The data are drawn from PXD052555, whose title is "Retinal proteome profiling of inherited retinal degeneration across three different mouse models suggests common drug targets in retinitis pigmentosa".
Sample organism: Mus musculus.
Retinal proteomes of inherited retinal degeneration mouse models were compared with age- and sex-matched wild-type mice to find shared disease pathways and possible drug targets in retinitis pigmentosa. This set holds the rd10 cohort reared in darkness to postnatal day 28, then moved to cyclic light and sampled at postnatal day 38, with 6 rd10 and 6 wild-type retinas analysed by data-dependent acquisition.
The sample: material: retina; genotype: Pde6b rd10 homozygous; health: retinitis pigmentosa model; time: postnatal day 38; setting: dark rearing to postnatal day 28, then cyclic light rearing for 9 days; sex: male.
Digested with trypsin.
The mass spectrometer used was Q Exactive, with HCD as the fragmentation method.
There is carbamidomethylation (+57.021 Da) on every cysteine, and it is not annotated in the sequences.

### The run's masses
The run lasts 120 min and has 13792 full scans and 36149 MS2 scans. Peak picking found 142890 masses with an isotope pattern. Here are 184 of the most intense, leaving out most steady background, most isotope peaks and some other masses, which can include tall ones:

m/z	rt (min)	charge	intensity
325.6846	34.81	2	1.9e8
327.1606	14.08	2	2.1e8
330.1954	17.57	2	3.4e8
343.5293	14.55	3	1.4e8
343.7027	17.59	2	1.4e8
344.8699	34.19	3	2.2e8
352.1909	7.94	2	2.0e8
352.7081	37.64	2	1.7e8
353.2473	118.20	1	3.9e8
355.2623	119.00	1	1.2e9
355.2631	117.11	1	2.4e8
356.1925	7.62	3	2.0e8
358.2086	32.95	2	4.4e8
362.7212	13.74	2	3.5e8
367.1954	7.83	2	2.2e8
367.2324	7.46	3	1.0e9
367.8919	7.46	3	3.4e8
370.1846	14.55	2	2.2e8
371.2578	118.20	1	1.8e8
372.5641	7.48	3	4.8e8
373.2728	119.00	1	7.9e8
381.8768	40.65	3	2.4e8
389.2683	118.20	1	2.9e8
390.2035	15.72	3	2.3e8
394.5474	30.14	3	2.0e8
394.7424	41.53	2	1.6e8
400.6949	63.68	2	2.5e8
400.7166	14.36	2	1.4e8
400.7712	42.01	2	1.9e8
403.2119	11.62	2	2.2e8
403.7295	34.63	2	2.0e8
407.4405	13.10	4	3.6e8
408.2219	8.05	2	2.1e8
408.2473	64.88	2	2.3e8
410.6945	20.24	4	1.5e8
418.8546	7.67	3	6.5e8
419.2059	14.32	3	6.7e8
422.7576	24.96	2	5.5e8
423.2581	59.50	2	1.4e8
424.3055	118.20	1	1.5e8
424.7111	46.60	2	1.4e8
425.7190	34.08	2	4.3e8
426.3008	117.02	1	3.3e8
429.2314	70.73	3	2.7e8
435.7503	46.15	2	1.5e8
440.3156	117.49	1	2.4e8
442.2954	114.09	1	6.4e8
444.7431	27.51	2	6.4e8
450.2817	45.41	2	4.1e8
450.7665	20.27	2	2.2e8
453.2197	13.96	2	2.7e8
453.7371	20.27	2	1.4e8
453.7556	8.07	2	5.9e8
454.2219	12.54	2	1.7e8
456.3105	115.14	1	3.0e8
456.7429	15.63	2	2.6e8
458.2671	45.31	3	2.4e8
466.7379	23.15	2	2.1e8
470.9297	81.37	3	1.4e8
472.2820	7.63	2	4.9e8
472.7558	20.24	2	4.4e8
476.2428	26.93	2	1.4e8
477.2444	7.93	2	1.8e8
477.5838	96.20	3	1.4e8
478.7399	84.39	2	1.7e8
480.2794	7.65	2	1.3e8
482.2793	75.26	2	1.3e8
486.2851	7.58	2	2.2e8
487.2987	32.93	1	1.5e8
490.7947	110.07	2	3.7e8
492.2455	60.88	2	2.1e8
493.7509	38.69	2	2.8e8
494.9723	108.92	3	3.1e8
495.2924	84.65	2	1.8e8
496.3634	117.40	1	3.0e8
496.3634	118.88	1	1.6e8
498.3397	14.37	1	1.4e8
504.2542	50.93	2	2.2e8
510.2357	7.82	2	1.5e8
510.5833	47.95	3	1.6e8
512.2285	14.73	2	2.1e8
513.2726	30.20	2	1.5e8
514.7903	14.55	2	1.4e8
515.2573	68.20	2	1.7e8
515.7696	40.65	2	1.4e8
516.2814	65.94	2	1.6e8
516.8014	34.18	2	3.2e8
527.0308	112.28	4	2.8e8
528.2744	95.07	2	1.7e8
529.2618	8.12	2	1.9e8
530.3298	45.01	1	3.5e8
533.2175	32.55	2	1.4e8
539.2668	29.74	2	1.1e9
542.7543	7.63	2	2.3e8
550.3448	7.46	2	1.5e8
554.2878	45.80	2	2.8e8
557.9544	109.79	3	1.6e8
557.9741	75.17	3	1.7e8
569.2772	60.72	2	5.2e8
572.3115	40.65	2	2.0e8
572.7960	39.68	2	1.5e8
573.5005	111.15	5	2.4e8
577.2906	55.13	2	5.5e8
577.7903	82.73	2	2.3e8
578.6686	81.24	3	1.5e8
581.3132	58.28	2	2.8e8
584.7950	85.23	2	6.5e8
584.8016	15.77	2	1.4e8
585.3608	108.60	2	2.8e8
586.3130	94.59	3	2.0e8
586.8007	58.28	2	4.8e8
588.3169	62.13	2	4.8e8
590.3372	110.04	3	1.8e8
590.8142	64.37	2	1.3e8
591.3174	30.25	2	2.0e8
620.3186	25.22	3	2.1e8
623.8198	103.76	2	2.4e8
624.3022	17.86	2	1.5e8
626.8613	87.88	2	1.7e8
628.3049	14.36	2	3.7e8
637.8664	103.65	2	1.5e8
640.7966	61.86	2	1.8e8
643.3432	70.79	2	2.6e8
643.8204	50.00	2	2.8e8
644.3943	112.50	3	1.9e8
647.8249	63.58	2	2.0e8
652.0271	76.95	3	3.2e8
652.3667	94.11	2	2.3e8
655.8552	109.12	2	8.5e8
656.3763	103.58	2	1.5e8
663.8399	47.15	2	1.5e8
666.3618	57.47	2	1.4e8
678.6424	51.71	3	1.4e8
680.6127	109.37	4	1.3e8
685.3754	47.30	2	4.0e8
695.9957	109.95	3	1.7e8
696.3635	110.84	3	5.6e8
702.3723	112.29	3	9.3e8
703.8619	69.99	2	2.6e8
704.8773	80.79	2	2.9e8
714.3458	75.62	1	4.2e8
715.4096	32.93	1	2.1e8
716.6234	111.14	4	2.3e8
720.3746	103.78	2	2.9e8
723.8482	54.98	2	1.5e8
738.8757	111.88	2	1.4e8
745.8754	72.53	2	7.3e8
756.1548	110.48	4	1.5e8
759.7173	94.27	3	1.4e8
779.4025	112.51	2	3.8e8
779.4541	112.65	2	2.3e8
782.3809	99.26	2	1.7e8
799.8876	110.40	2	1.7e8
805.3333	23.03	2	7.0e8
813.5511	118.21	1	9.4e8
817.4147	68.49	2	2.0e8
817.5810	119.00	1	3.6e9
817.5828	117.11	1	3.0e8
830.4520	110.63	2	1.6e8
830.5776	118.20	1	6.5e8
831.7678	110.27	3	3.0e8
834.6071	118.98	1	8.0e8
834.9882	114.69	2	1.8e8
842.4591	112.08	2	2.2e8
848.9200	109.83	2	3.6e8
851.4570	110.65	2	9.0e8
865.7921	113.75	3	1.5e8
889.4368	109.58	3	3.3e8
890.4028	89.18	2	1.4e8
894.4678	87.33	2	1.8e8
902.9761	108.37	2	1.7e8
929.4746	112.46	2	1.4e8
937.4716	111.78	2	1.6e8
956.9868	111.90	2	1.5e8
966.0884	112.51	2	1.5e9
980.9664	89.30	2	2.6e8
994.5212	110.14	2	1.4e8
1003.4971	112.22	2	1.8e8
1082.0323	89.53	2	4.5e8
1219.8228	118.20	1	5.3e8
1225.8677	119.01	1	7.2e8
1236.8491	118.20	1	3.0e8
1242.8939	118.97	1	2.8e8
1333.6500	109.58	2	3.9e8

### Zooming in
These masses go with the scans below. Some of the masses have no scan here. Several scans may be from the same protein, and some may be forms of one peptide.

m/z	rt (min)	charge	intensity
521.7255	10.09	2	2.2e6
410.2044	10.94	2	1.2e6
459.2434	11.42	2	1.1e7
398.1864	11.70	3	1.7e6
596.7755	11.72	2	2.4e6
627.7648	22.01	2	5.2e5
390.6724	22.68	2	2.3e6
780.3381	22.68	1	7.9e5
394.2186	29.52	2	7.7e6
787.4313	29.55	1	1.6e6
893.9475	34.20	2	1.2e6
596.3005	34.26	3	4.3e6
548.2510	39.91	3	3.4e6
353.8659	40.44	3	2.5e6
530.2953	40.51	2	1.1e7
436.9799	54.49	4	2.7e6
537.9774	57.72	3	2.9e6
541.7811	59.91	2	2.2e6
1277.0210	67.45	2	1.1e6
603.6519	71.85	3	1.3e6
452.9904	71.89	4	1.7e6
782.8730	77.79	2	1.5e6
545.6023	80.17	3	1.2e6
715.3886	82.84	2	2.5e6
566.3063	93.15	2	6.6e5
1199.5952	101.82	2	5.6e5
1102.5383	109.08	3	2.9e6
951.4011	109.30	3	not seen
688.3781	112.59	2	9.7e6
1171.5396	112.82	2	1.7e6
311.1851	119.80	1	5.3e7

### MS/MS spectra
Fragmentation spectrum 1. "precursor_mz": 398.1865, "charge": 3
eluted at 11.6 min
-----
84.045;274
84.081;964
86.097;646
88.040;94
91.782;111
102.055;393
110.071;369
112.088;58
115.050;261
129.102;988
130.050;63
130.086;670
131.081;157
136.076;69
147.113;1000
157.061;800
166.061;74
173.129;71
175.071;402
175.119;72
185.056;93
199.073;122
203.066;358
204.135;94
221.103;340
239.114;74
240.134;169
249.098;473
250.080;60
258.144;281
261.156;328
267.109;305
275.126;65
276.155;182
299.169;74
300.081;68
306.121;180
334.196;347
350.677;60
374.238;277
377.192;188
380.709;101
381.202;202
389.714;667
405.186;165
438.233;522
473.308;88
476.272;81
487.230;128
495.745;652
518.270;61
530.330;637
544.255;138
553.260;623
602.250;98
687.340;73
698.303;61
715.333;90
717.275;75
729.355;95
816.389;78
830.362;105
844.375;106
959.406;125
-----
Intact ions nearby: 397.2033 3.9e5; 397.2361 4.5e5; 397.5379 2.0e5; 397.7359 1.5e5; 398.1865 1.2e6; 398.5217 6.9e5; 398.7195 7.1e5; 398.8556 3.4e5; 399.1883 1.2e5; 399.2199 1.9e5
Interpretation: SDDNRESLEK
Confidence: 0.99
Protein: UMP-CMP kinase (Cmpk1, Q9DBP5)
Fragment annotation: 147.113: y1 | 276.155: y2 | 476.272: y4 | 438.233: y7(2+) | 495.745: y8(2+) | 553.260: y9(2+) | 203.066: b2 | 717.275: b6 | 129.102: y1-H2O | 130.086: y1-NH3 | 258.144: y2-H2O | 487.230: y8-NH3(2+) | 544.255: y9-H2O(2+) | 185.056: b2-H2O | 300.081: b3-H2O | 175.071: a2 | 84.045: imm(E-H2O) | 84.081: imm(K-NH3) | 86.097: imm(L/I) | 88.040: imm(D) | 102.055: imm(E) | 112.088: imm(R-NH3)

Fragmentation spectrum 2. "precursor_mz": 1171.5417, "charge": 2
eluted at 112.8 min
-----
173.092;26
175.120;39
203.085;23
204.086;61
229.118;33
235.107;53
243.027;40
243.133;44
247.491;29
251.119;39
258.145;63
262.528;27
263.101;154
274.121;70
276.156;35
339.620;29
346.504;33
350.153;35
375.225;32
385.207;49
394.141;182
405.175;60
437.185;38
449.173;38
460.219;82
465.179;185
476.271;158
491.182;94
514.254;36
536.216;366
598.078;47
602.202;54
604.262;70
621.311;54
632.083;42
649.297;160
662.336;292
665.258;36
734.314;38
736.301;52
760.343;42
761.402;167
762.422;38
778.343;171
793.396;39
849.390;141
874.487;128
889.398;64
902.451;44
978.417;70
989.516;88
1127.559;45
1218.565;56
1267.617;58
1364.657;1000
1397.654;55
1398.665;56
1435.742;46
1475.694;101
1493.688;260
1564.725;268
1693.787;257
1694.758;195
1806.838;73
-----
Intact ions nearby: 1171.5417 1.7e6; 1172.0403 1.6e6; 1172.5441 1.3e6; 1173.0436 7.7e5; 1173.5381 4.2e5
Interpretation: DFMAALEAEPYDDIVGETVEK
Confidence: 0.99
Protein: Microtubule-associated protein 4 (Map4, P27546)
Fragment annotation: 276.156: y2 | 375.225: y3 | 476.271: y4 | 662.336: y6 | 761.402: y7 | 874.487: y8 | 989.516: y9 | 1267.617: y11 | 1364.657: y12 | 1493.688: y13 | 1564.725: y14 | 1693.787: y15 | 1806.838: y16 | 263.101: b2 | 394.141: b3 | 465.179: b4 | 536.216: b5 | 649.297: b6 | 778.343: b7 | 849.390: b8 | 978.417: b9 | 258.145: y2-H2O | 1475.694: y13-H2O | 760.343: b7-H2O | 235.107: a2 | 437.185: a4 | 203.085: int. MA | 229.118: int. DI | 243.133: int. LE | 274.121: int. MAA | 350.153: int. FMA | 385.207: int. AALE | 604.262: int. PYDDI

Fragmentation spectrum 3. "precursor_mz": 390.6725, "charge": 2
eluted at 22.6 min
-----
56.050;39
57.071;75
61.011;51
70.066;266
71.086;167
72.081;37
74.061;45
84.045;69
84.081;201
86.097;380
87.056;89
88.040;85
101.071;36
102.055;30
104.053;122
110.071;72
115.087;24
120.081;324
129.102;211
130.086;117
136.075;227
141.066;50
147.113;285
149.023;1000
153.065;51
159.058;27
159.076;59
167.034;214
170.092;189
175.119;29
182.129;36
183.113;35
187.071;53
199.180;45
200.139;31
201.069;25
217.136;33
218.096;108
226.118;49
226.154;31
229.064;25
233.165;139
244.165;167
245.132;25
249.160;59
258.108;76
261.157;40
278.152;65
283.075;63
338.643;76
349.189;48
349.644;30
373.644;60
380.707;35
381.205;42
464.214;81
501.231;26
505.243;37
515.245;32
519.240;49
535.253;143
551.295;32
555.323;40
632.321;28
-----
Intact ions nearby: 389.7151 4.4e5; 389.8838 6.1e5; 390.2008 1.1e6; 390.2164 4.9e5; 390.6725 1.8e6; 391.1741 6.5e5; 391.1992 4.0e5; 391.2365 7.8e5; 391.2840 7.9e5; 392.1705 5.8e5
Interpretation: NMADAMK
Confidence: 0.99
Protein: ATP-citrate synthase (Acly, Q91V92)
Fragment annotation: 147.113: y1 | 278.152: y2 | 349.189: y3 | 464.214: y4 | 535.253: y5 | 129.102: y1-H2O | 130.086: y1-NH3 | 229.064: b2-NH3 | 87.056: a1 | 218.096: a2 | 84.081: imm(K-NH3) | 88.040: imm(D) | 104.053: imm(M)

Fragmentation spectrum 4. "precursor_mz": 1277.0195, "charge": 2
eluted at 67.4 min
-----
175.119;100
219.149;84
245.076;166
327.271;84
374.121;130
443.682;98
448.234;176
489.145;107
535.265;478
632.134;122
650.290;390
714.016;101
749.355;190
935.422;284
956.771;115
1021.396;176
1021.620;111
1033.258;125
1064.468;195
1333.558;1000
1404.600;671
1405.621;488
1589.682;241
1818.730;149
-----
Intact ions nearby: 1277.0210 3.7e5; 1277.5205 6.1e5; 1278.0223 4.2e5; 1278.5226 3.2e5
Interpretation: FVDEEDGGDGQAGPDEGEVDSCLR
Confidence: 0.90
Protein: Actin-related protein 2/3 complex subunit 5 (Arpc5, Q9CPW4)
Fragment annotation: 175.119: y1 | 448.234: y3 | 535.265: y4 | 650.290: y5 | 749.355: y6 | 935.422: y8 | 1064.468: y9 | 1333.558: y12 | 1404.600: y13 | 1589.682: y15 | 219.149: a2 | 245.076: int. DE | 374.121: int. DEE | 489.145: int. DEED

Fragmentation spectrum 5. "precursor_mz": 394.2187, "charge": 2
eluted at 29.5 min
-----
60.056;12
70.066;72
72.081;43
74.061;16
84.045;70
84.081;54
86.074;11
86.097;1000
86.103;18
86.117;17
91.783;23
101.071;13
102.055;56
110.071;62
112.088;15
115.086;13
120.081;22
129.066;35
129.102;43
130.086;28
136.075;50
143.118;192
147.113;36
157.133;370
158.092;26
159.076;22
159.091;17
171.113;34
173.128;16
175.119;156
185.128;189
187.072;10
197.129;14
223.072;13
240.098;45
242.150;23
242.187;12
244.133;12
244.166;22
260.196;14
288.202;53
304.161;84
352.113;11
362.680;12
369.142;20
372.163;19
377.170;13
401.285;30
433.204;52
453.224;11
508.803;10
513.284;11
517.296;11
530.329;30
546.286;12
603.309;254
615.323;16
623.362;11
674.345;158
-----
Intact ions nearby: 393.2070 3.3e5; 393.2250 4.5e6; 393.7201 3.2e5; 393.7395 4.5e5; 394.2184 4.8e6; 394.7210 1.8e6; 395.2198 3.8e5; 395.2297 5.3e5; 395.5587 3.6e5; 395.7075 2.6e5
Interpretation: LAGIEER
Confidence: 0.98
Protein: Spectrin beta chain, non-erythrocytic 1 (Sptbn1, Q62261)
Fragment annotation: 175.119: y1 | 304.161: y2 | 433.204: y3 | 546.286: y4 | 603.309: y5 | 674.345: y6 | 185.128: b2 | 242.150: b3 | 158.092: y1-NH3 | 157.133: a2 | 101.071: int. AG-CO | 129.066: int. AG | 143.118: int. GI-CO | 171.113: int. GI | 84.045: imm(E-H2O) | 86.097: imm(L/I) | 102.055: imm(E) | 112.088: imm(R-NH3)

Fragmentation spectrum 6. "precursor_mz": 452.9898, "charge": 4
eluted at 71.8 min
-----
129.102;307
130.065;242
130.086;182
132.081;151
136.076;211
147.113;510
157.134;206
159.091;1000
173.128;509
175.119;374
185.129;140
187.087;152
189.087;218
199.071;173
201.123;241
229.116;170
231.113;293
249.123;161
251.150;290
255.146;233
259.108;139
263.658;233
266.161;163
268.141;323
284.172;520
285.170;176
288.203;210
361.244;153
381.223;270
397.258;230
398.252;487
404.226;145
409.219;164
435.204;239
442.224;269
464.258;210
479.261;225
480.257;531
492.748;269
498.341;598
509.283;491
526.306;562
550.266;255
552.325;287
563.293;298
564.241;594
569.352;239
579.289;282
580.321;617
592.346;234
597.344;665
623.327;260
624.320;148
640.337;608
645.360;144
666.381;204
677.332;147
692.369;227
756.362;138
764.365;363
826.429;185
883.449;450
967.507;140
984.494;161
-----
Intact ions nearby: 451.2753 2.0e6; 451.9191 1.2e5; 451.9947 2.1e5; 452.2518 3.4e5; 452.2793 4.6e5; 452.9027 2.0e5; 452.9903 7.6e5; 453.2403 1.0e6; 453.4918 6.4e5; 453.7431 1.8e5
Interpretation: QRLQALDTGWNELHK
Confidence: 0.99
Protein: Spectrin beta chain, non-erythrocytic 1 (Sptbn1, Q62261)
Fragment annotation: 147.113: y1 | 284.172: y2 | 397.258: y3 | 640.337: y5 | 826.429: y6 | 883.449: y7 | 442.224: y7(2+) | 984.494: y8 | 492.748: y8(2+) | 550.266: y9(2+) | 285.170: b2 | 398.252: b3 | 526.306: b4 | 263.658: b4(2+) | 597.344: b5 | 129.102: y1-H2O | 130.086: y1-NH3 | 266.161: y2-H2O | 623.327: y5-NH3 | 268.141: b2-NH3 | 381.223: b3-NH3 | 509.283: b4-NH3 | 255.146: b4-NH3(2+) | 580.321: b5-NH3 | 404.226: b7-H2O(2+) | 569.352: a5 | 157.134: int. AL-CO | 185.129: int. AL | 201.123: int. LD-CO | 229.116: int. LD | 251.150: int. LH | 159.091: imm(W)

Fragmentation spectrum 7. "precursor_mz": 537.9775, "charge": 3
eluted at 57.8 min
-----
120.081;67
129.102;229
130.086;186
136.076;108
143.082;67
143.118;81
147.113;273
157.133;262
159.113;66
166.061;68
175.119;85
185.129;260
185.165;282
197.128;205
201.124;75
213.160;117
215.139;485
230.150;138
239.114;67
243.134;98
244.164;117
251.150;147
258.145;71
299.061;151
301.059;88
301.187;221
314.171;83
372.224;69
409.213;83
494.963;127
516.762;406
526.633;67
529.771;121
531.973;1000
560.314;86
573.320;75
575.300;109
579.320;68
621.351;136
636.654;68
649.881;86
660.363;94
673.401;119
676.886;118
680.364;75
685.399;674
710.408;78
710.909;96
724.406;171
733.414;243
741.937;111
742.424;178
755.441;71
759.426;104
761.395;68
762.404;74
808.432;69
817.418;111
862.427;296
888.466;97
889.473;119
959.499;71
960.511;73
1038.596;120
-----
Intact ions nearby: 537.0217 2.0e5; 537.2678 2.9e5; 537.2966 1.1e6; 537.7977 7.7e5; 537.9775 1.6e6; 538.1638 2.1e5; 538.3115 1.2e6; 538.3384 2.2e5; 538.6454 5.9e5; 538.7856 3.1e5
Interpretation: ELALRNELIRQEK
Confidence: 0.99
Protein: Spectrin beta chain, non-erythrocytic 1 (Sptbn1, Q62261)
Fragment annotation: 147.113: y1 | 560.314: y4 | 673.401: y5 | 649.881: y10(2+) | 685.399: y11(2+) | 741.937: y12(2+) | 494.963: y12(3+) | 243.134: b2 | 314.171: b3 | 733.414: b12(2+) | 129.102: y1-H2O | 130.086: y1-NH3 | 258.145: y2-H2O | 676.886: y11-NH3(2+) | 808.432: b7-H2O | 724.406: b12-H2O(2+) | 215.139: a2 | 531.973: p-H2O(3+) | 157.133: int. LA-CO | 185.129: int. LA

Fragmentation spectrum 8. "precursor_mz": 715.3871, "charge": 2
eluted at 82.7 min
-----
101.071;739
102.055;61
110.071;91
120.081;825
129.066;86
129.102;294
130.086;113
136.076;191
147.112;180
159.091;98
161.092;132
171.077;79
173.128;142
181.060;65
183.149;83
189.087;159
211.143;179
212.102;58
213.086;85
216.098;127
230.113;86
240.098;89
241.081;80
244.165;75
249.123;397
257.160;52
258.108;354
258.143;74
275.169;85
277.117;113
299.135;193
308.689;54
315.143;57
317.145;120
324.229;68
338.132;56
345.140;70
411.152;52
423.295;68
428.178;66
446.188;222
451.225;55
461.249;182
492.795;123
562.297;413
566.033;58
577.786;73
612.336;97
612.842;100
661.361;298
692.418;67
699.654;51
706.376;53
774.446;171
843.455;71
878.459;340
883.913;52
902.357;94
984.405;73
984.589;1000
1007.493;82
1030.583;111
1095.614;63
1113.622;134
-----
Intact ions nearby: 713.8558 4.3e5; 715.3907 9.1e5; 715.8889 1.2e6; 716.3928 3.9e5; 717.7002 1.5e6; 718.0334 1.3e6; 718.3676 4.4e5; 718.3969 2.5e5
Interpretation: TSQEPLIVTWQK
Confidence: 0.99
Protein: OX-2 membrane glycoprotein (Cd200, O54901)
Fragment annotation: 147.112: y1 | 275.169: y2 | 461.249: y3 | 562.297: y4 | 661.361: y5 | 774.446: y6 | 984.589: y8 | 492.795: y8(2+) | 1113.622: y9 | 189.087: b2 | 317.145: b3 | 446.188: b4 | 129.102: y1-H2O | 130.086: y1-NH3 | 257.160: y2-H2O | 258.143: y2-NH3 | 1095.614: y9-H2O | 612.336: y10-H2O(2+) | 612.842: y10-NH3(2+) | 171.077: b2-H2O | 299.135: b3-H2O | 428.178: b4-H2O | 161.092: a2 | 706.376: p-H2O(2+) | 183.149: int. PL-CO | 211.143: int. PL | 216.098: int. SQ | 230.113: int. QE-CO | 240.098: int. QE-H2O | 258.108: int. QE | 315.143: int. WQ | 324.229: int. PLI | 345.140: int. SQE | 423.295: int. PLIV | 101.071: imm(Q) | 102.055: imm(E) | 159.091: imm(W)

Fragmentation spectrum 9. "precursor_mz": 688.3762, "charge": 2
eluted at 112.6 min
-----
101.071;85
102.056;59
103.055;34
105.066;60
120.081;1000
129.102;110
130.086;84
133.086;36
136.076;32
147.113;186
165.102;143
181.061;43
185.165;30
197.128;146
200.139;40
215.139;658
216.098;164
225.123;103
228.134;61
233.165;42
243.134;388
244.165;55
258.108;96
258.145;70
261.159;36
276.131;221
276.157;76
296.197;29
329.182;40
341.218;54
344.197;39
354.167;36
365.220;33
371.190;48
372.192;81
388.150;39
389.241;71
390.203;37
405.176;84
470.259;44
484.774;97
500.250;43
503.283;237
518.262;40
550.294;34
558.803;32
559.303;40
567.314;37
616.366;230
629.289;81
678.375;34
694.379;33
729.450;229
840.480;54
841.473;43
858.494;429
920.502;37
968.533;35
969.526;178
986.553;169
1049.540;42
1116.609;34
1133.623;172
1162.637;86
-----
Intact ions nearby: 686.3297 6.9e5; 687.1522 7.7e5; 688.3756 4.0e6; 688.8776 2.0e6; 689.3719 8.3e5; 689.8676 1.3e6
Interpretation: ELFQELLNLEK
Confidence: 0.99
Protein: GTP-binding protein Di-Ras2 (Diras2, Q5PR73)
Fragment annotation: 147.113: y1 | 276.157: y2 | 389.241: y3 | 503.283: y4 | 616.366: y5 | 729.450: y6 | 858.494: y7 | 986.553: y8 | 1133.623: y9 | 567.314: y9(2+) | 243.134: b2 | 390.203: b3 | 518.262: b4 | 129.102: y1-H2O | 130.086: y1-NH3 | 258.145: y2-H2O | 840.480: y7-H2O | 841.473: y7-NH3 | 968.533: y8-H2O | 969.526: y8-NH3 | 484.774: y8-H2O(2+) | 558.803: y9-NH3(2+) | 225.123: b2-H2O | 372.192: b3-H2O | 500.250: b4-H2O | 629.289: b5-H2O | 102.056: a1 | 215.139: a2 | 200.139: int. LN-CO | 228.134: int. LN | 233.165: int. LF-CO | 258.108: int. QE | 261.159: int. LF | 341.218: int. LLN | 371.190: int. QEL | 405.176: int. FQE | 470.259: int. ELLN | 101.071: imm(Q) | 120.081: imm(F) | 559.303: y9-NH3(2+)+i

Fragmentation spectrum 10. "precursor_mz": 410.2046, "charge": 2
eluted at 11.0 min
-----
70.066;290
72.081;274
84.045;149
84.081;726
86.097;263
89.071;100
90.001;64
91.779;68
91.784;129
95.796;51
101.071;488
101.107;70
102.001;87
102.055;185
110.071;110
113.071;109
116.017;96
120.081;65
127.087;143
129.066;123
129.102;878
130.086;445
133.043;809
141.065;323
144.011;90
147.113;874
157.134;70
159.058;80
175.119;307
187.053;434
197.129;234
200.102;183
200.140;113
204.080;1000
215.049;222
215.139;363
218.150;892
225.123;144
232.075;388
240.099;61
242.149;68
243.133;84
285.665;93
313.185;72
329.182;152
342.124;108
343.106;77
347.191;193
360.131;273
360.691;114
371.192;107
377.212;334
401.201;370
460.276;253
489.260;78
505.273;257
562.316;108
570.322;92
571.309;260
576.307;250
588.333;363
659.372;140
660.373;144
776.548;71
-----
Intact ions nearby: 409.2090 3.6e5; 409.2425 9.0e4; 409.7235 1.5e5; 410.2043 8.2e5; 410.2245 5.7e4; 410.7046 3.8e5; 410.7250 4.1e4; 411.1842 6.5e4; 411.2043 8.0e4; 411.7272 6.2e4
Interpretation: CAQIEAK
Confidence: 0.99
Protein: Nucleosome assembly protein 1-like 1 (Nap1l1, P28656)
Fragment annotation: 147.113: y1 | 218.150: y2 | 347.191: y3 | 460.276: y4 | 588.333: y5 | 659.372: y6 | 232.075: b2 | 360.131: b3 | 129.102: y1-H2O | 130.086: y1-NH3 | 200.140: y2-H2O | 329.182: y3-H2O | 570.322: y5-H2O | 571.309: y5-NH3 | 285.665: y5-H2O(2+) | 342.124: b3-H2O | 343.106: b3-NH3 | 133.043: a1 | 204.080: a2 | 401.201: p-H2O(2+) | 200.102: int. AQ | 215.139: int. IE-CO | 225.123: int. IE-H2O | 242.149: int. QI | 243.133: int. IE | 313.185: int. AQI | 371.192: int. QIE | 84.045: imm(E-H2O) | 84.081: imm(K-NH3) | 86.097: imm(L/I) | 101.071: imm(Q) | 101.107: imm(K) | 102.055: imm(E)

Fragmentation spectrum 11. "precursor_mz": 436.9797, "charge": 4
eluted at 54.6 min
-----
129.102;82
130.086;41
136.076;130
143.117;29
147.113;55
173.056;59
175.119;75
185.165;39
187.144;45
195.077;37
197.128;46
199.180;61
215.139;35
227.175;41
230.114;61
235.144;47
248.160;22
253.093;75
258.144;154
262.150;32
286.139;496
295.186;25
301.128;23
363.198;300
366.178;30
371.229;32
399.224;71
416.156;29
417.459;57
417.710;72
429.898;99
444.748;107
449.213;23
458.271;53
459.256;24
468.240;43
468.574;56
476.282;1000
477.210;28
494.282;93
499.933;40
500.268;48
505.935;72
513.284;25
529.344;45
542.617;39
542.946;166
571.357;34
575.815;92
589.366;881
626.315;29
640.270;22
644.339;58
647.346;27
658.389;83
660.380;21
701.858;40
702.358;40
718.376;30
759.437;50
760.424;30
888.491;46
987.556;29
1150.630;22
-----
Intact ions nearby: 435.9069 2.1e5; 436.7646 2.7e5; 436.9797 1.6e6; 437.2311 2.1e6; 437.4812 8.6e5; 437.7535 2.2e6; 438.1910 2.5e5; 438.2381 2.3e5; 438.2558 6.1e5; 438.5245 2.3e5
Interpretation: TQIDHYVGIARDQTK
Confidence: 0.99
Protein: Isoform 3 of Reticulon-3 (Rtn3, Q9ES97-3) (or a close relative)
Fragment annotation: 147.113: y1 | 248.160: y2 | 647.346: y5 | 888.491: y8 | 444.748: y8(2+) | 987.556: y9 | 494.282: y9(2+) | 1150.630: y10 | 575.815: y10(2+) | 644.339: y11(2+) | 429.898: y11(3+) | 701.858: y12(2+) | 468.240: y12(3+) | 505.935: y13(3+) | 230.114: b2 | 129.102: y1-H2O | 130.086: y1-NH3 | 449.213: b8-NH3(2+) | 136.076: imm(Y) | 468.574: y12(3+)+i | 702.358: y12(2+)+i
Probably mixed in: DGLILTSR (2+, m/z 437.75): 173.056: b2 | 175.119: y1 | 262.150: y2 | 286.139: b3 | 363.198: y3 | 399.224: b4 | 476.282: y4 | 589.366: y5

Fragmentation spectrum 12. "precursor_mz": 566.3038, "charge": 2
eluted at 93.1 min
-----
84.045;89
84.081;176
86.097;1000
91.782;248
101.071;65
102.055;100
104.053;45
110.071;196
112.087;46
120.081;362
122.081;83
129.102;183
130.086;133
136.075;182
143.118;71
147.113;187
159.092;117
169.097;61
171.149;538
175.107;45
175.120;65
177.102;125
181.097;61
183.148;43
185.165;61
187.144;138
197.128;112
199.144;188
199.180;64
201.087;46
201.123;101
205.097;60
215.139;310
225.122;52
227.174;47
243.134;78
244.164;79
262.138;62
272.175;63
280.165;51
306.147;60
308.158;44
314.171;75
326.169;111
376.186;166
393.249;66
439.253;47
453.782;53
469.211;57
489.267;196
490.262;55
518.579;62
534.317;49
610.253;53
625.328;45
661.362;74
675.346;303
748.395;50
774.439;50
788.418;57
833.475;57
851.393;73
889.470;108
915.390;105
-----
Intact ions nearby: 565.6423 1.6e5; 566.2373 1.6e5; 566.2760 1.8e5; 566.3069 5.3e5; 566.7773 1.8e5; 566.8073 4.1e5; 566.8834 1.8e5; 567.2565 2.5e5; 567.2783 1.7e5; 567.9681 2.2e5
Interpretation: ELTLWINDK
Confidence: 0.99
Protein: Spectrin beta chain, erythrocytic (Sptb, P15508)
Fragment annotation: 147.113: y1 | 262.138: y2 | 376.186: y3 | 489.267: y4 | 675.346: y5 | 788.418: y6 | 889.470: y7 | 243.134: b2 | 129.102: y1-H2O | 130.086: y1-NH3 | 225.122: b2-H2O | 326.169: b3-H2O | 439.253: b4-H2O | 625.328: b5-H2O | 102.055: a1 | 215.139: a2 | 84.045: imm(E-H2O) | 84.081: imm(K-NH3) | 86.097: imm(L/I) | 159.092: imm(W)

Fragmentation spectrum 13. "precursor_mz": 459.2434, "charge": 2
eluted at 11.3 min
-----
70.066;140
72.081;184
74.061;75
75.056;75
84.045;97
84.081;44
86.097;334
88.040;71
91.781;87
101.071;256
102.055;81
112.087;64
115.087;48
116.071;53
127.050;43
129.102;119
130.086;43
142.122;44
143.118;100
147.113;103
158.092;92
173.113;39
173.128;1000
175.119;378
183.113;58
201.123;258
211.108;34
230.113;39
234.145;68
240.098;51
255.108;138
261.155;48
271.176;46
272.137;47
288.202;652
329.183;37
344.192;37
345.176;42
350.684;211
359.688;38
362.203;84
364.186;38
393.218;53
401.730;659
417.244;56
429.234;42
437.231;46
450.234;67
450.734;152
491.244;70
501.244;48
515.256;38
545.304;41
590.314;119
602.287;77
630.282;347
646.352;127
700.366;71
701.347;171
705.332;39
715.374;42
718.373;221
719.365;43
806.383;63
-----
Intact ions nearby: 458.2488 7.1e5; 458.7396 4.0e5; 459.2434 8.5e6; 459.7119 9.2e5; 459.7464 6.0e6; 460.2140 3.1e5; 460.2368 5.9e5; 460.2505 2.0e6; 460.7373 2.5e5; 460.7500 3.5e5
Interpretation: DRTQELR
Confidence: 0.99
Protein: Syntaxin-1B (Stx1b, P61264) (or a close relative)
Fragment annotation: 175.119: y1 | 288.202: y2 | 417.244: y3 | 545.304: y4 | 646.352: y5 | 401.730: y6(2+) | 272.137: b2 | 501.244: b4 | 630.282: b5 | 158.092: y1-NH3 | 271.176: y2-NH3 | 393.218: y6-NH3(2+) | 255.108: b2-NH3 | 88.040: a1 | 602.287: a5 | 450.234: p-H2O(2+) | 450.734: p-NH3(2+) | 230.113: int. TQ | 515.256: int. RTQE | 74.061: imm(T) | 84.045: imm(E-H2O) | 86.097: imm(L/I) | 101.071: imm(Q) | 102.055: imm(E) | 112.087: imm(R-NH3)
Probably mixed in: TVQVEQSK (2+, m/z 459.75): 147.113: y1 | 201.123: b2 | 234.145: y2 | 329.183: b3 | 362.203: y3 | 491.244: y4 | 590.314: y5 | 718.373: y6

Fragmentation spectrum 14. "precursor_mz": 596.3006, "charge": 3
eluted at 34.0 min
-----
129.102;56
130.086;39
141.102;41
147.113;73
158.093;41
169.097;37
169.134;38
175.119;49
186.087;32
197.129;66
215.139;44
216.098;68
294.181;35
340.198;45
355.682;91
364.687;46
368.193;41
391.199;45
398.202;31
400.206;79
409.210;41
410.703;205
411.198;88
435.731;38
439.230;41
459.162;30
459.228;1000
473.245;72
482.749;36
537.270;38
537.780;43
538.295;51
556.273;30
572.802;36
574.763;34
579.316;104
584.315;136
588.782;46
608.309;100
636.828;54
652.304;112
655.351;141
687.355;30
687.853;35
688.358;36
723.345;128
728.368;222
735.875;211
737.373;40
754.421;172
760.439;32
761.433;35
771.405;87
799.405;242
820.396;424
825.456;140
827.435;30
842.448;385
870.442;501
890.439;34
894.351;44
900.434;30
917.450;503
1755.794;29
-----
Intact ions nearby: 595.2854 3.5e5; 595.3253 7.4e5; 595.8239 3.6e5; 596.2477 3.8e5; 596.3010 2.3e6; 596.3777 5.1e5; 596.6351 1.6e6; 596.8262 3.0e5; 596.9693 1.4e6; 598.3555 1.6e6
Interpretation: RNTTPTGAAPPAGMTSTR
Confidence: 0.90
Protein: Microtubule-associated protein 4 (Map4, P27546)
Fragment annotation: 175.119: y1 | 652.304: y6 | 723.345: y7 | 820.396: y8 | 410.703: y8(2+) | 917.450: y9 | 459.228: y9(2+) | 473.245: b4 | 728.368: b7 | 364.687: b7(2+) | 799.405: b8 | 400.206: b8(2+) | 870.442: b9 | 158.093: y1-NH3 | 355.682: b7-H2O(2+) | 391.199: b8-H2O(2+) | 771.405: a8 | 842.448: a9 | 141.102: int. AP-CO | 169.097: int. AP | 216.098: int. NT | 398.202: int. PTGAA

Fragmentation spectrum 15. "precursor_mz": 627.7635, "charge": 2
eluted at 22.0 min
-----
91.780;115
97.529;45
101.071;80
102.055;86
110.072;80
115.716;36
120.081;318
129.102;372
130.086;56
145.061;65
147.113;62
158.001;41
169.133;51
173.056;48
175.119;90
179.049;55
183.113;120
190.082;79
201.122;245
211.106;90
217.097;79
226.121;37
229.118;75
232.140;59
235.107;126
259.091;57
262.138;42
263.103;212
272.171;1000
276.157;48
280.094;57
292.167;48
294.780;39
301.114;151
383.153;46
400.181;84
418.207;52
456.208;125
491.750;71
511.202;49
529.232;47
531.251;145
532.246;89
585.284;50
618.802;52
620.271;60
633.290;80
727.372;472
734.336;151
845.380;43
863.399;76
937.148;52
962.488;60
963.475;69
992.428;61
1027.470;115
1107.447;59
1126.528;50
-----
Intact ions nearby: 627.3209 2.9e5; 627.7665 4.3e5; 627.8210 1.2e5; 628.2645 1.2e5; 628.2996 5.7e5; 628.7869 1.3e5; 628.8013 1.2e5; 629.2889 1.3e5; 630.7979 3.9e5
Interpretation: FDEETTNGEGR
Confidence: 0.99
Protein: Tropomodulin-2 (Tmod2, Q9JKK7)
Fragment annotation: 175.119: y1 | 232.140: y2 | 418.207: y4 | 532.246: y5 | 633.290: y6 | 734.336: y7 | 863.399: y8 | 992.428: y9 | 1107.447: y10 | 263.103: b2 | 845.380: y8-H2O | 235.107: a2 | 301.114: int. NGE | 102.055: imm(E) | 120.081: imm(F)

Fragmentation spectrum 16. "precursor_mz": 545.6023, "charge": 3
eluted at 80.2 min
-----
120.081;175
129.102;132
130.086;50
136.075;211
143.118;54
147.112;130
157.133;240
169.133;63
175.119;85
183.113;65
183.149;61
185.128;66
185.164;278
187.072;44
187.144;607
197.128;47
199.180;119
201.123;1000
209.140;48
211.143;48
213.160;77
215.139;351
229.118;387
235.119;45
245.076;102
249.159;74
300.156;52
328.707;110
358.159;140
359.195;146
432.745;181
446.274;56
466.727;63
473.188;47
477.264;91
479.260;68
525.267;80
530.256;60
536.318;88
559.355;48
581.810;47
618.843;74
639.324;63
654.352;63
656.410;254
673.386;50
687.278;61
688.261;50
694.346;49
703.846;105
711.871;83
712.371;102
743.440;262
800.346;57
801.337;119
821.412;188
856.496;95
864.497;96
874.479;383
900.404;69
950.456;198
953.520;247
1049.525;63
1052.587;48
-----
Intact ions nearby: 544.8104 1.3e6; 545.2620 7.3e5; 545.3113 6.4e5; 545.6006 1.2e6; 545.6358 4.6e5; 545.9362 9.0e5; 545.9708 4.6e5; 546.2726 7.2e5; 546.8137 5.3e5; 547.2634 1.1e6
Interpretation: DLEDIVEGGGYKPDK
Confidence: 0.99
Protein: CD99 antigen-like protein 2 (Cd99l2, Q8BIF0)
Fragment annotation: 147.112: y1 | 359.195: y3 | 821.412: y8 | 950.456: y9 | 1049.525: y10 | 525.267: y10(2+) | 581.810: y11(2+) | 639.324: y12(2+) | 703.846: y13(2+) | 229.118: b2 | 358.159: b3 | 473.188: b4 | 129.102: y1-H2O | 130.086: y1-NH3 | 466.727: y9-H2O(2+) | 201.123: a2 | 136.075: imm(Y)
Probably mixed in: TLMSPLGITR (2+, m/z 544.81): 175.119: y1 | 215.139: b2 | 446.274: y4 | 559.355: y5 | 656.410: y6 | 743.440: y7 | 874.479: y8

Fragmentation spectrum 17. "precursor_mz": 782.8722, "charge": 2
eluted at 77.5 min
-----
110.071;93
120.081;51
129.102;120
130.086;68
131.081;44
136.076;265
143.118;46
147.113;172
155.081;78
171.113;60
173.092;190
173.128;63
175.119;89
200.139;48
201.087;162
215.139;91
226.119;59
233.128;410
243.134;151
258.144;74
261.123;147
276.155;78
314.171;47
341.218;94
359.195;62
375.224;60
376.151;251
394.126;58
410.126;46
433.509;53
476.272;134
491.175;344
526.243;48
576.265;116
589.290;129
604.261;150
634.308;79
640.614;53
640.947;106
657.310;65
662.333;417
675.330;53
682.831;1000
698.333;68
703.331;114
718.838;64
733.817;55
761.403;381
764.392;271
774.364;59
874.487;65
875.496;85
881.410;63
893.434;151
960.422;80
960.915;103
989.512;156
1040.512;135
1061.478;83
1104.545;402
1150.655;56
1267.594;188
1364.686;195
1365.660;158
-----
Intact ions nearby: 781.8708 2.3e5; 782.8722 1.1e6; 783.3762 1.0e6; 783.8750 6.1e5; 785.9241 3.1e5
Compared with scan 2, the neutral mass is about 777.34 Da lighter. Recurring here: that scan's y2, y3, y4, y6, y7, y8, y9 and y11.
Interpretation: AEPYDDIVGETVEK
Confidence: 0.99
Protein: Microtubule-associated protein 4 (Map4, P27546)
Fragment annotation: 147.113: y1 | 276.155: y2 | 375.224: y3 | 476.272: y4 | 662.333: y6 | 761.403: y7 | 874.487: y8 | 989.512: y9 | 1104.545: y10 | 1267.594: y11 | 634.308: y11(2+) | 682.831: y12(2+) | 201.087: b2 | 960.422: b9 | 129.102: y1-H2O | 130.086: y1-NH3 | 258.144: y2-H2O | 173.092: a2 | 774.364: p-NH3(2+) | 233.128: int. PY-CO | 261.123: int. PY | 376.151: int. PYD | 394.126: int. YDD | 491.175: int. PYDD | 604.261: int. PYDDI | 703.331: int. PYDDIV | 136.076: imm(Y)

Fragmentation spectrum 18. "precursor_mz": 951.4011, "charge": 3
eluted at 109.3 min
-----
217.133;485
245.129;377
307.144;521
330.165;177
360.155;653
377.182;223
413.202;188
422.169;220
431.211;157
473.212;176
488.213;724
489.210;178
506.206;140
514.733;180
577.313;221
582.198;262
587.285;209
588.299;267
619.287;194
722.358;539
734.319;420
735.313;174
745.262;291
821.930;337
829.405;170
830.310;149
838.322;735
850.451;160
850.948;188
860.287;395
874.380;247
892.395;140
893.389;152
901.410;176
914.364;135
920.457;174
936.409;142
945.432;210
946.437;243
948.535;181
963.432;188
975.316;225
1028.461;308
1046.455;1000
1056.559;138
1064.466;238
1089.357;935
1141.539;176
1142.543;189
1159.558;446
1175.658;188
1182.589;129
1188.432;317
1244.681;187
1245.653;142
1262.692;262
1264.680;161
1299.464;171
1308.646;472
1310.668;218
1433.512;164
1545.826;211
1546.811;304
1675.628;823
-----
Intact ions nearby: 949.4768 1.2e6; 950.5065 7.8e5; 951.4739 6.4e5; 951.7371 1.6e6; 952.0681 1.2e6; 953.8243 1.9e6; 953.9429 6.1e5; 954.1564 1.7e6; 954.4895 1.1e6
Interpretation: PFTCLDGTATIPFDQVNDDYCDCK
Confidence: 0.99
Protein: Glucosidase 2 subunit beta (Prkcsh, O08795)
Fragment annotation: 307.144: y2 | 422.169: y3 | 582.198: y4 | 745.262: y5 | 860.287: y6 | 975.316: y7 | 1089.357: y8 | 1188.432: y9 | 1675.628: y13 | 838.322: y13(2+) | 245.129: b2 | 506.206: b4 | 619.287: b5 | 734.319: b6 | 892.395: b8 | 963.432: b9 | 1064.466: b10 | 1299.464: y10-NH3 | 874.380: b8-H2O | 1046.455: b10-H2O | 1159.558: b11-H2O | 217.133: a2 | 360.155: int. PFD | 488.213: int. PFDQ | 587.285: int. PFDQV

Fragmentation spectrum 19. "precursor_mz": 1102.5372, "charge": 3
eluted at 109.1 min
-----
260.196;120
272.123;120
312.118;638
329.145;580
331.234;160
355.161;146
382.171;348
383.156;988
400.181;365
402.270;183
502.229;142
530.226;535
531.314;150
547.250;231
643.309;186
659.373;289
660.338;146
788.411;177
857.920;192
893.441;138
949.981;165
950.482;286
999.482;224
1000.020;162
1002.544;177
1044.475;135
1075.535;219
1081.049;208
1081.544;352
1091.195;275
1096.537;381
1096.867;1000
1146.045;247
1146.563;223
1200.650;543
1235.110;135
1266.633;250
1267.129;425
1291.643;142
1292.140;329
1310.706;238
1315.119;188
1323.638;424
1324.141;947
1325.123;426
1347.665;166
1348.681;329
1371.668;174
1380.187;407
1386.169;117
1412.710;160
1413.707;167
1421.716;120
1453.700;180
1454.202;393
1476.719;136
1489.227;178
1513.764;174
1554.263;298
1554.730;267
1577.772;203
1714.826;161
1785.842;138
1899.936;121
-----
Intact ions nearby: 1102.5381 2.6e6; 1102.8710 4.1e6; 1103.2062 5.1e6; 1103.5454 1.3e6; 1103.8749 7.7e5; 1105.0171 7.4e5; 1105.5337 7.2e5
Interpretation: QAEAFLNNQEYVLAHTEM[Oxidation]PTTLEGAEAAIK
Confidence: 0.99
Protein: Spectrin beta chain, non-erythrocytic 1 (Sptbn1, Q62261)
Fragment annotation: 260.196: y2 | 331.234: y3 | 402.270: y4 | 531.314: y5 | 659.373: y7 | 788.411: y8 | 1002.544: y10 | 1200.650: y12 | 1347.665: y13 | 1476.719: y14 | 1577.772: y15 | 1714.826: y16 | 857.920: y16(2+) | 1785.842: y17 | 893.441: y17(2+) | 949.981: y18(2+) | 1081.049: y20(2+) | 1266.633: y23(2+) | 1323.638: y24(2+) | 1380.187: y25(2+) | 1453.700: y26(2+) | 1489.227: y27(2+) | 329.145: b3 | 400.181: b4 | 547.250: b5 | 660.338: b6 | 1324.141: b23(2+) | 1513.764: y15-CH4SO | 1291.643: y24-CH4SO(2+) | 1371.668: y25-NH3(2+) | 1421.716: y26-CH4SO(2+) | 312.118: b3-NH3 | 382.171: b4-H2O | 383.156: b4-NH3 | 530.226: b5-NH3 | 643.309: b6-NH3 | 1044.475: b18-H2O(2+) | 1315.119: b23-H2O(2+) | 1096.537: p-H2O(3+) | 1096.867: p-NH3(3+) | 272.123: int. AEA | 950.482: y18(2+)+i | 1081.544: y20(2+)+i | 1267.129: y23(2+)+i | 1292.140: y24-CH4SO(2+)+i | 1454.202: y26(2+)+i

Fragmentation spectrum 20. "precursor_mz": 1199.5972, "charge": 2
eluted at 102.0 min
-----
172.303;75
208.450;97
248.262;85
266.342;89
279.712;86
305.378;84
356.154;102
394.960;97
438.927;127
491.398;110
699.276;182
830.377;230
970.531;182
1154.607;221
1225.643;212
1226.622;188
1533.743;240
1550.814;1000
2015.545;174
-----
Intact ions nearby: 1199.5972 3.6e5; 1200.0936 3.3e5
Interpretation: AAEQM[Oxidation]STLPIDAPSPLENLEQK
Confidence: 0.60
Protein: Microtubule-associated protein 4 (Map4, P27546), if the peptide is right
Fragment annotation: 970.531: y8 | 1154.607: y10 | 1225.643: y11 | 1550.814: y14 | 830.377: b8-H2O

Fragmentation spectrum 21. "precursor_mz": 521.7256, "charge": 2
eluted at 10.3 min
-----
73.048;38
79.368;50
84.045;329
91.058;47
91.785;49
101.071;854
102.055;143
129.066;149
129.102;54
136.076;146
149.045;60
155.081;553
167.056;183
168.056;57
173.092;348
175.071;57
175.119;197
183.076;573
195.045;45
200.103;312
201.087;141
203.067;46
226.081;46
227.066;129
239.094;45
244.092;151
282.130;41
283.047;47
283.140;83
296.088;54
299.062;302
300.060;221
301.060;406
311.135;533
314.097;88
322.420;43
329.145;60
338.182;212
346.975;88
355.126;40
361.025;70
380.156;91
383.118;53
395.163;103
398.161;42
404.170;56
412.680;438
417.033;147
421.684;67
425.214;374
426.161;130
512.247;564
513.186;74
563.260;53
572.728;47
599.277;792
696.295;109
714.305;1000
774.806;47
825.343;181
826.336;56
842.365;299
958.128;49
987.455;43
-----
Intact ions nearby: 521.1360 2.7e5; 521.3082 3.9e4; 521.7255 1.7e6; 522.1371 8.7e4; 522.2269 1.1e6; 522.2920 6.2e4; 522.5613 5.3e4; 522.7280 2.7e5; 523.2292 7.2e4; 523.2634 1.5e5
Interpretation: EAQDSSSYR
Confidence: 0.99
Protein: LIM and SH3 domain protein 1 (Lasp1, Q61792)
Fragment annotation: 175.119: y1 | 338.182: y2 | 425.214: y3 | 512.247: y4 | 599.277: y5 | 714.305: y6 | 842.365: y7 | 421.684: y7(2+) | 201.087: b2 | 329.145: b3 | 696.295: y6-H2O | 825.343: y7-NH3 | 412.680: y7-H2O(2+) | 183.076: b2-H2O | 311.135: b3-H2O | 426.161: b4-H2O | 102.055: a1 | 173.092: a2 | 175.071: int. SS | 200.103: int. AQ | 203.067: int. DS | 244.092: int. QD | 84.045: imm(E-H2O) | 101.071: imm(Q) | 136.076: imm(Y)

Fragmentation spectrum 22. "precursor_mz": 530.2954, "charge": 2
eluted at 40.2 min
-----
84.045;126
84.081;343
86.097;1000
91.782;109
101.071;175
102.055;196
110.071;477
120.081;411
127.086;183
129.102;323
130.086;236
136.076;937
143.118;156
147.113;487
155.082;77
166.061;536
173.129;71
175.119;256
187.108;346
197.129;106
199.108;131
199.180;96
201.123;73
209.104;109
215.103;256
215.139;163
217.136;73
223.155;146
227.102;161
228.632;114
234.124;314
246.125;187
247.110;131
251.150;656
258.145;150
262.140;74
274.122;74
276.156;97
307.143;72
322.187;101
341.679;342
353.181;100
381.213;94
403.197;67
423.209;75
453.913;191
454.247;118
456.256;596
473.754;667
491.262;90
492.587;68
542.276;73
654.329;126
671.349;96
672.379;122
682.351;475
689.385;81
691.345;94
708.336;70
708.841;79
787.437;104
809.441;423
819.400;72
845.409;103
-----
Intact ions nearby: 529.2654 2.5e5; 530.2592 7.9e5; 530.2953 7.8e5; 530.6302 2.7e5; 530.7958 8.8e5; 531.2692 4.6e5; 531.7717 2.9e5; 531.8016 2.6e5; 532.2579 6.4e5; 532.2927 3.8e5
Interpretation: IHATTFIEK
Confidence: 0.99
Protein: ABPA20 (Scgb1b20, E9PWZ2)
Fragment annotation: 147.113: y1 | 276.156: y2 | 809.441: y7 | 473.754: y8(2+) | 251.150: b2 | 322.187: b3 | 671.349: b6 | 129.102: y1-H2O | 130.086: y1-NH3 | 258.145: y2-H2O | 223.155: a2 | 84.045: imm(E-H2O) | 84.081: imm(K-NH3) | 86.097: imm(L/I) | 102.055: imm(E) | 110.071: imm(H) | 120.081: imm(F)

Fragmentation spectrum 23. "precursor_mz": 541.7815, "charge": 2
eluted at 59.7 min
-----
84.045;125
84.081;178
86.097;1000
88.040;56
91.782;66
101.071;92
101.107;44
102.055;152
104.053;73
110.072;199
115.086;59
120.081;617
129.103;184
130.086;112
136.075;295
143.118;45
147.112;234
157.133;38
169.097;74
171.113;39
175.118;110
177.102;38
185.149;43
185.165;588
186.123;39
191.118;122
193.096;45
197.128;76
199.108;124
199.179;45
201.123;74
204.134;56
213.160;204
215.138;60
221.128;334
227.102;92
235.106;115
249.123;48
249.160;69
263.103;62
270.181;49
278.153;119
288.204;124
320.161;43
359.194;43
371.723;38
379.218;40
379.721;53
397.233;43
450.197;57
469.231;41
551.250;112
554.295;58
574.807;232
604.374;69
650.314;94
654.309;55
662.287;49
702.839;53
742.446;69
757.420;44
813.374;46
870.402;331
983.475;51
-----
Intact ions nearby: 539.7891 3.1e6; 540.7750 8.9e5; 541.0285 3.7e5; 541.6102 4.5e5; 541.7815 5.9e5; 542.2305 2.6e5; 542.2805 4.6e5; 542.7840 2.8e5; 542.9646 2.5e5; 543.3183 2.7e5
Interpretation: VLGYVTGDMK
Confidence: 0.99
Protein: Urea transporter 1 (Slc14a1, Q8VHL0)
Fragment annotation: 147.112: y1 | 278.153: y2 | 450.197: y4 | 551.250: y5 | 650.314: y6 | 813.374: y7 | 870.402: y8 | 983.475: y9 | 213.160: b2 | 270.181: b3 | 129.103: y1-H2O | 130.086: y1-NH3 | 185.165: a2 | 143.118: int. LG-CO | 171.113: int. LG | 201.123: int. VT | 320.161: int. GYV | 84.081: imm(K-NH3) | 86.097: imm(L/I) | 88.040: imm(D) | 101.107: imm(K) | 104.053: imm(M) | 136.075: imm(Y)

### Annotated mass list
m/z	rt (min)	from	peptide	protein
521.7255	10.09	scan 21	EAQDSSSYR	Lasp1
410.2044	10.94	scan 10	CAQIEAK	Nap1l1
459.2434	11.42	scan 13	DRTQELR	Stx1b (or a close relative)
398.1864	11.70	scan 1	SDDNRESLEK	Cmpk1
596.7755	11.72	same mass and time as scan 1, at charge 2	SDDNRESLEK	Cmpk1
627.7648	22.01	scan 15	FDEETTNGEGR	Tmod2
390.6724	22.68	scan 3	NMADAMK	Acly
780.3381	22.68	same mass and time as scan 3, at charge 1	NMADAMK	Acly
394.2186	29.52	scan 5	LAGIEER	Sptbn1
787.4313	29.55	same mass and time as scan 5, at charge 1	LAGIEER	Sptbn1
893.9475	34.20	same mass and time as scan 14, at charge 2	RNTTPTGAAPPAGMTSTR	Map4
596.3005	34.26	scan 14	RNTTPTGAAPPAGMTSTR	Map4
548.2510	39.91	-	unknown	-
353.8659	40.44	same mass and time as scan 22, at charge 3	IHATTFIEK	Scgb1b20
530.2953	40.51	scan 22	IHATTFIEK	Scgb1b20
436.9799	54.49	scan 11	TQIDHYVGIARDQTK	Rtn3 (or a close relative)
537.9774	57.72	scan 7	ELALRNELIRQEK	Sptbn1
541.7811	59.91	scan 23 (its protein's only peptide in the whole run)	VLGYVTGDMK	Slc14a1 (rests on one peptide)
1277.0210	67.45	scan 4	FVDEEDGGDGQAGPDEGEVDSCLR	Arpc5
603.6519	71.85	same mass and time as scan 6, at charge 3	QRLQALDTGWNELHK	Sptbn1
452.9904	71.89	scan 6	QRLQALDTGWNELHK	Sptbn1
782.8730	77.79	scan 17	AEPYDDIVGETVEK	Map4
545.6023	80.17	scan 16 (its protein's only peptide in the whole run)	DLEDIVEGGGYKPDK	Cd99l2 (rests on one peptide)
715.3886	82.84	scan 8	TSQEPLIVTWQK	Cd200
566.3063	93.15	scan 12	ELTLWINDK	Sptb
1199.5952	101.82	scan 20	AAEQM[Oxidation]STLPIDAPSPLENLEQK (uncertain)	Map4, if the peptide is right
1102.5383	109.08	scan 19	QAEAFLNNQEYVLAHTEM[Oxidation]PTTLEGAEAAIK	Sptbn1
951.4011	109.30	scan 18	PFTCLDGTATIPFDQVNDDYCDCK	Prkcsh
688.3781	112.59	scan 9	ELFQELLNLEK	Diras2
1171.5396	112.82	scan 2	DFMAALEAEPYDDIVGETVEK	Map4
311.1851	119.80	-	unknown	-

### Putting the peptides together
- Scans 2, 14 and 17: 3 peptides of Microtubule-associated protein 4 (Map4, P27546). These scans cover residues 24-44 and 844-861 of its 1125 residues. Scan 20 may belong here too.
- Scans 5, 6, 7 and 19: 4 peptides of Spectrin beta chain, non-erythrocytic 1 (Sptbn1, Q62261). These scans cover residues 407-419, 824-830, 1142-1156 and 1180-1209 of its 2363 residues.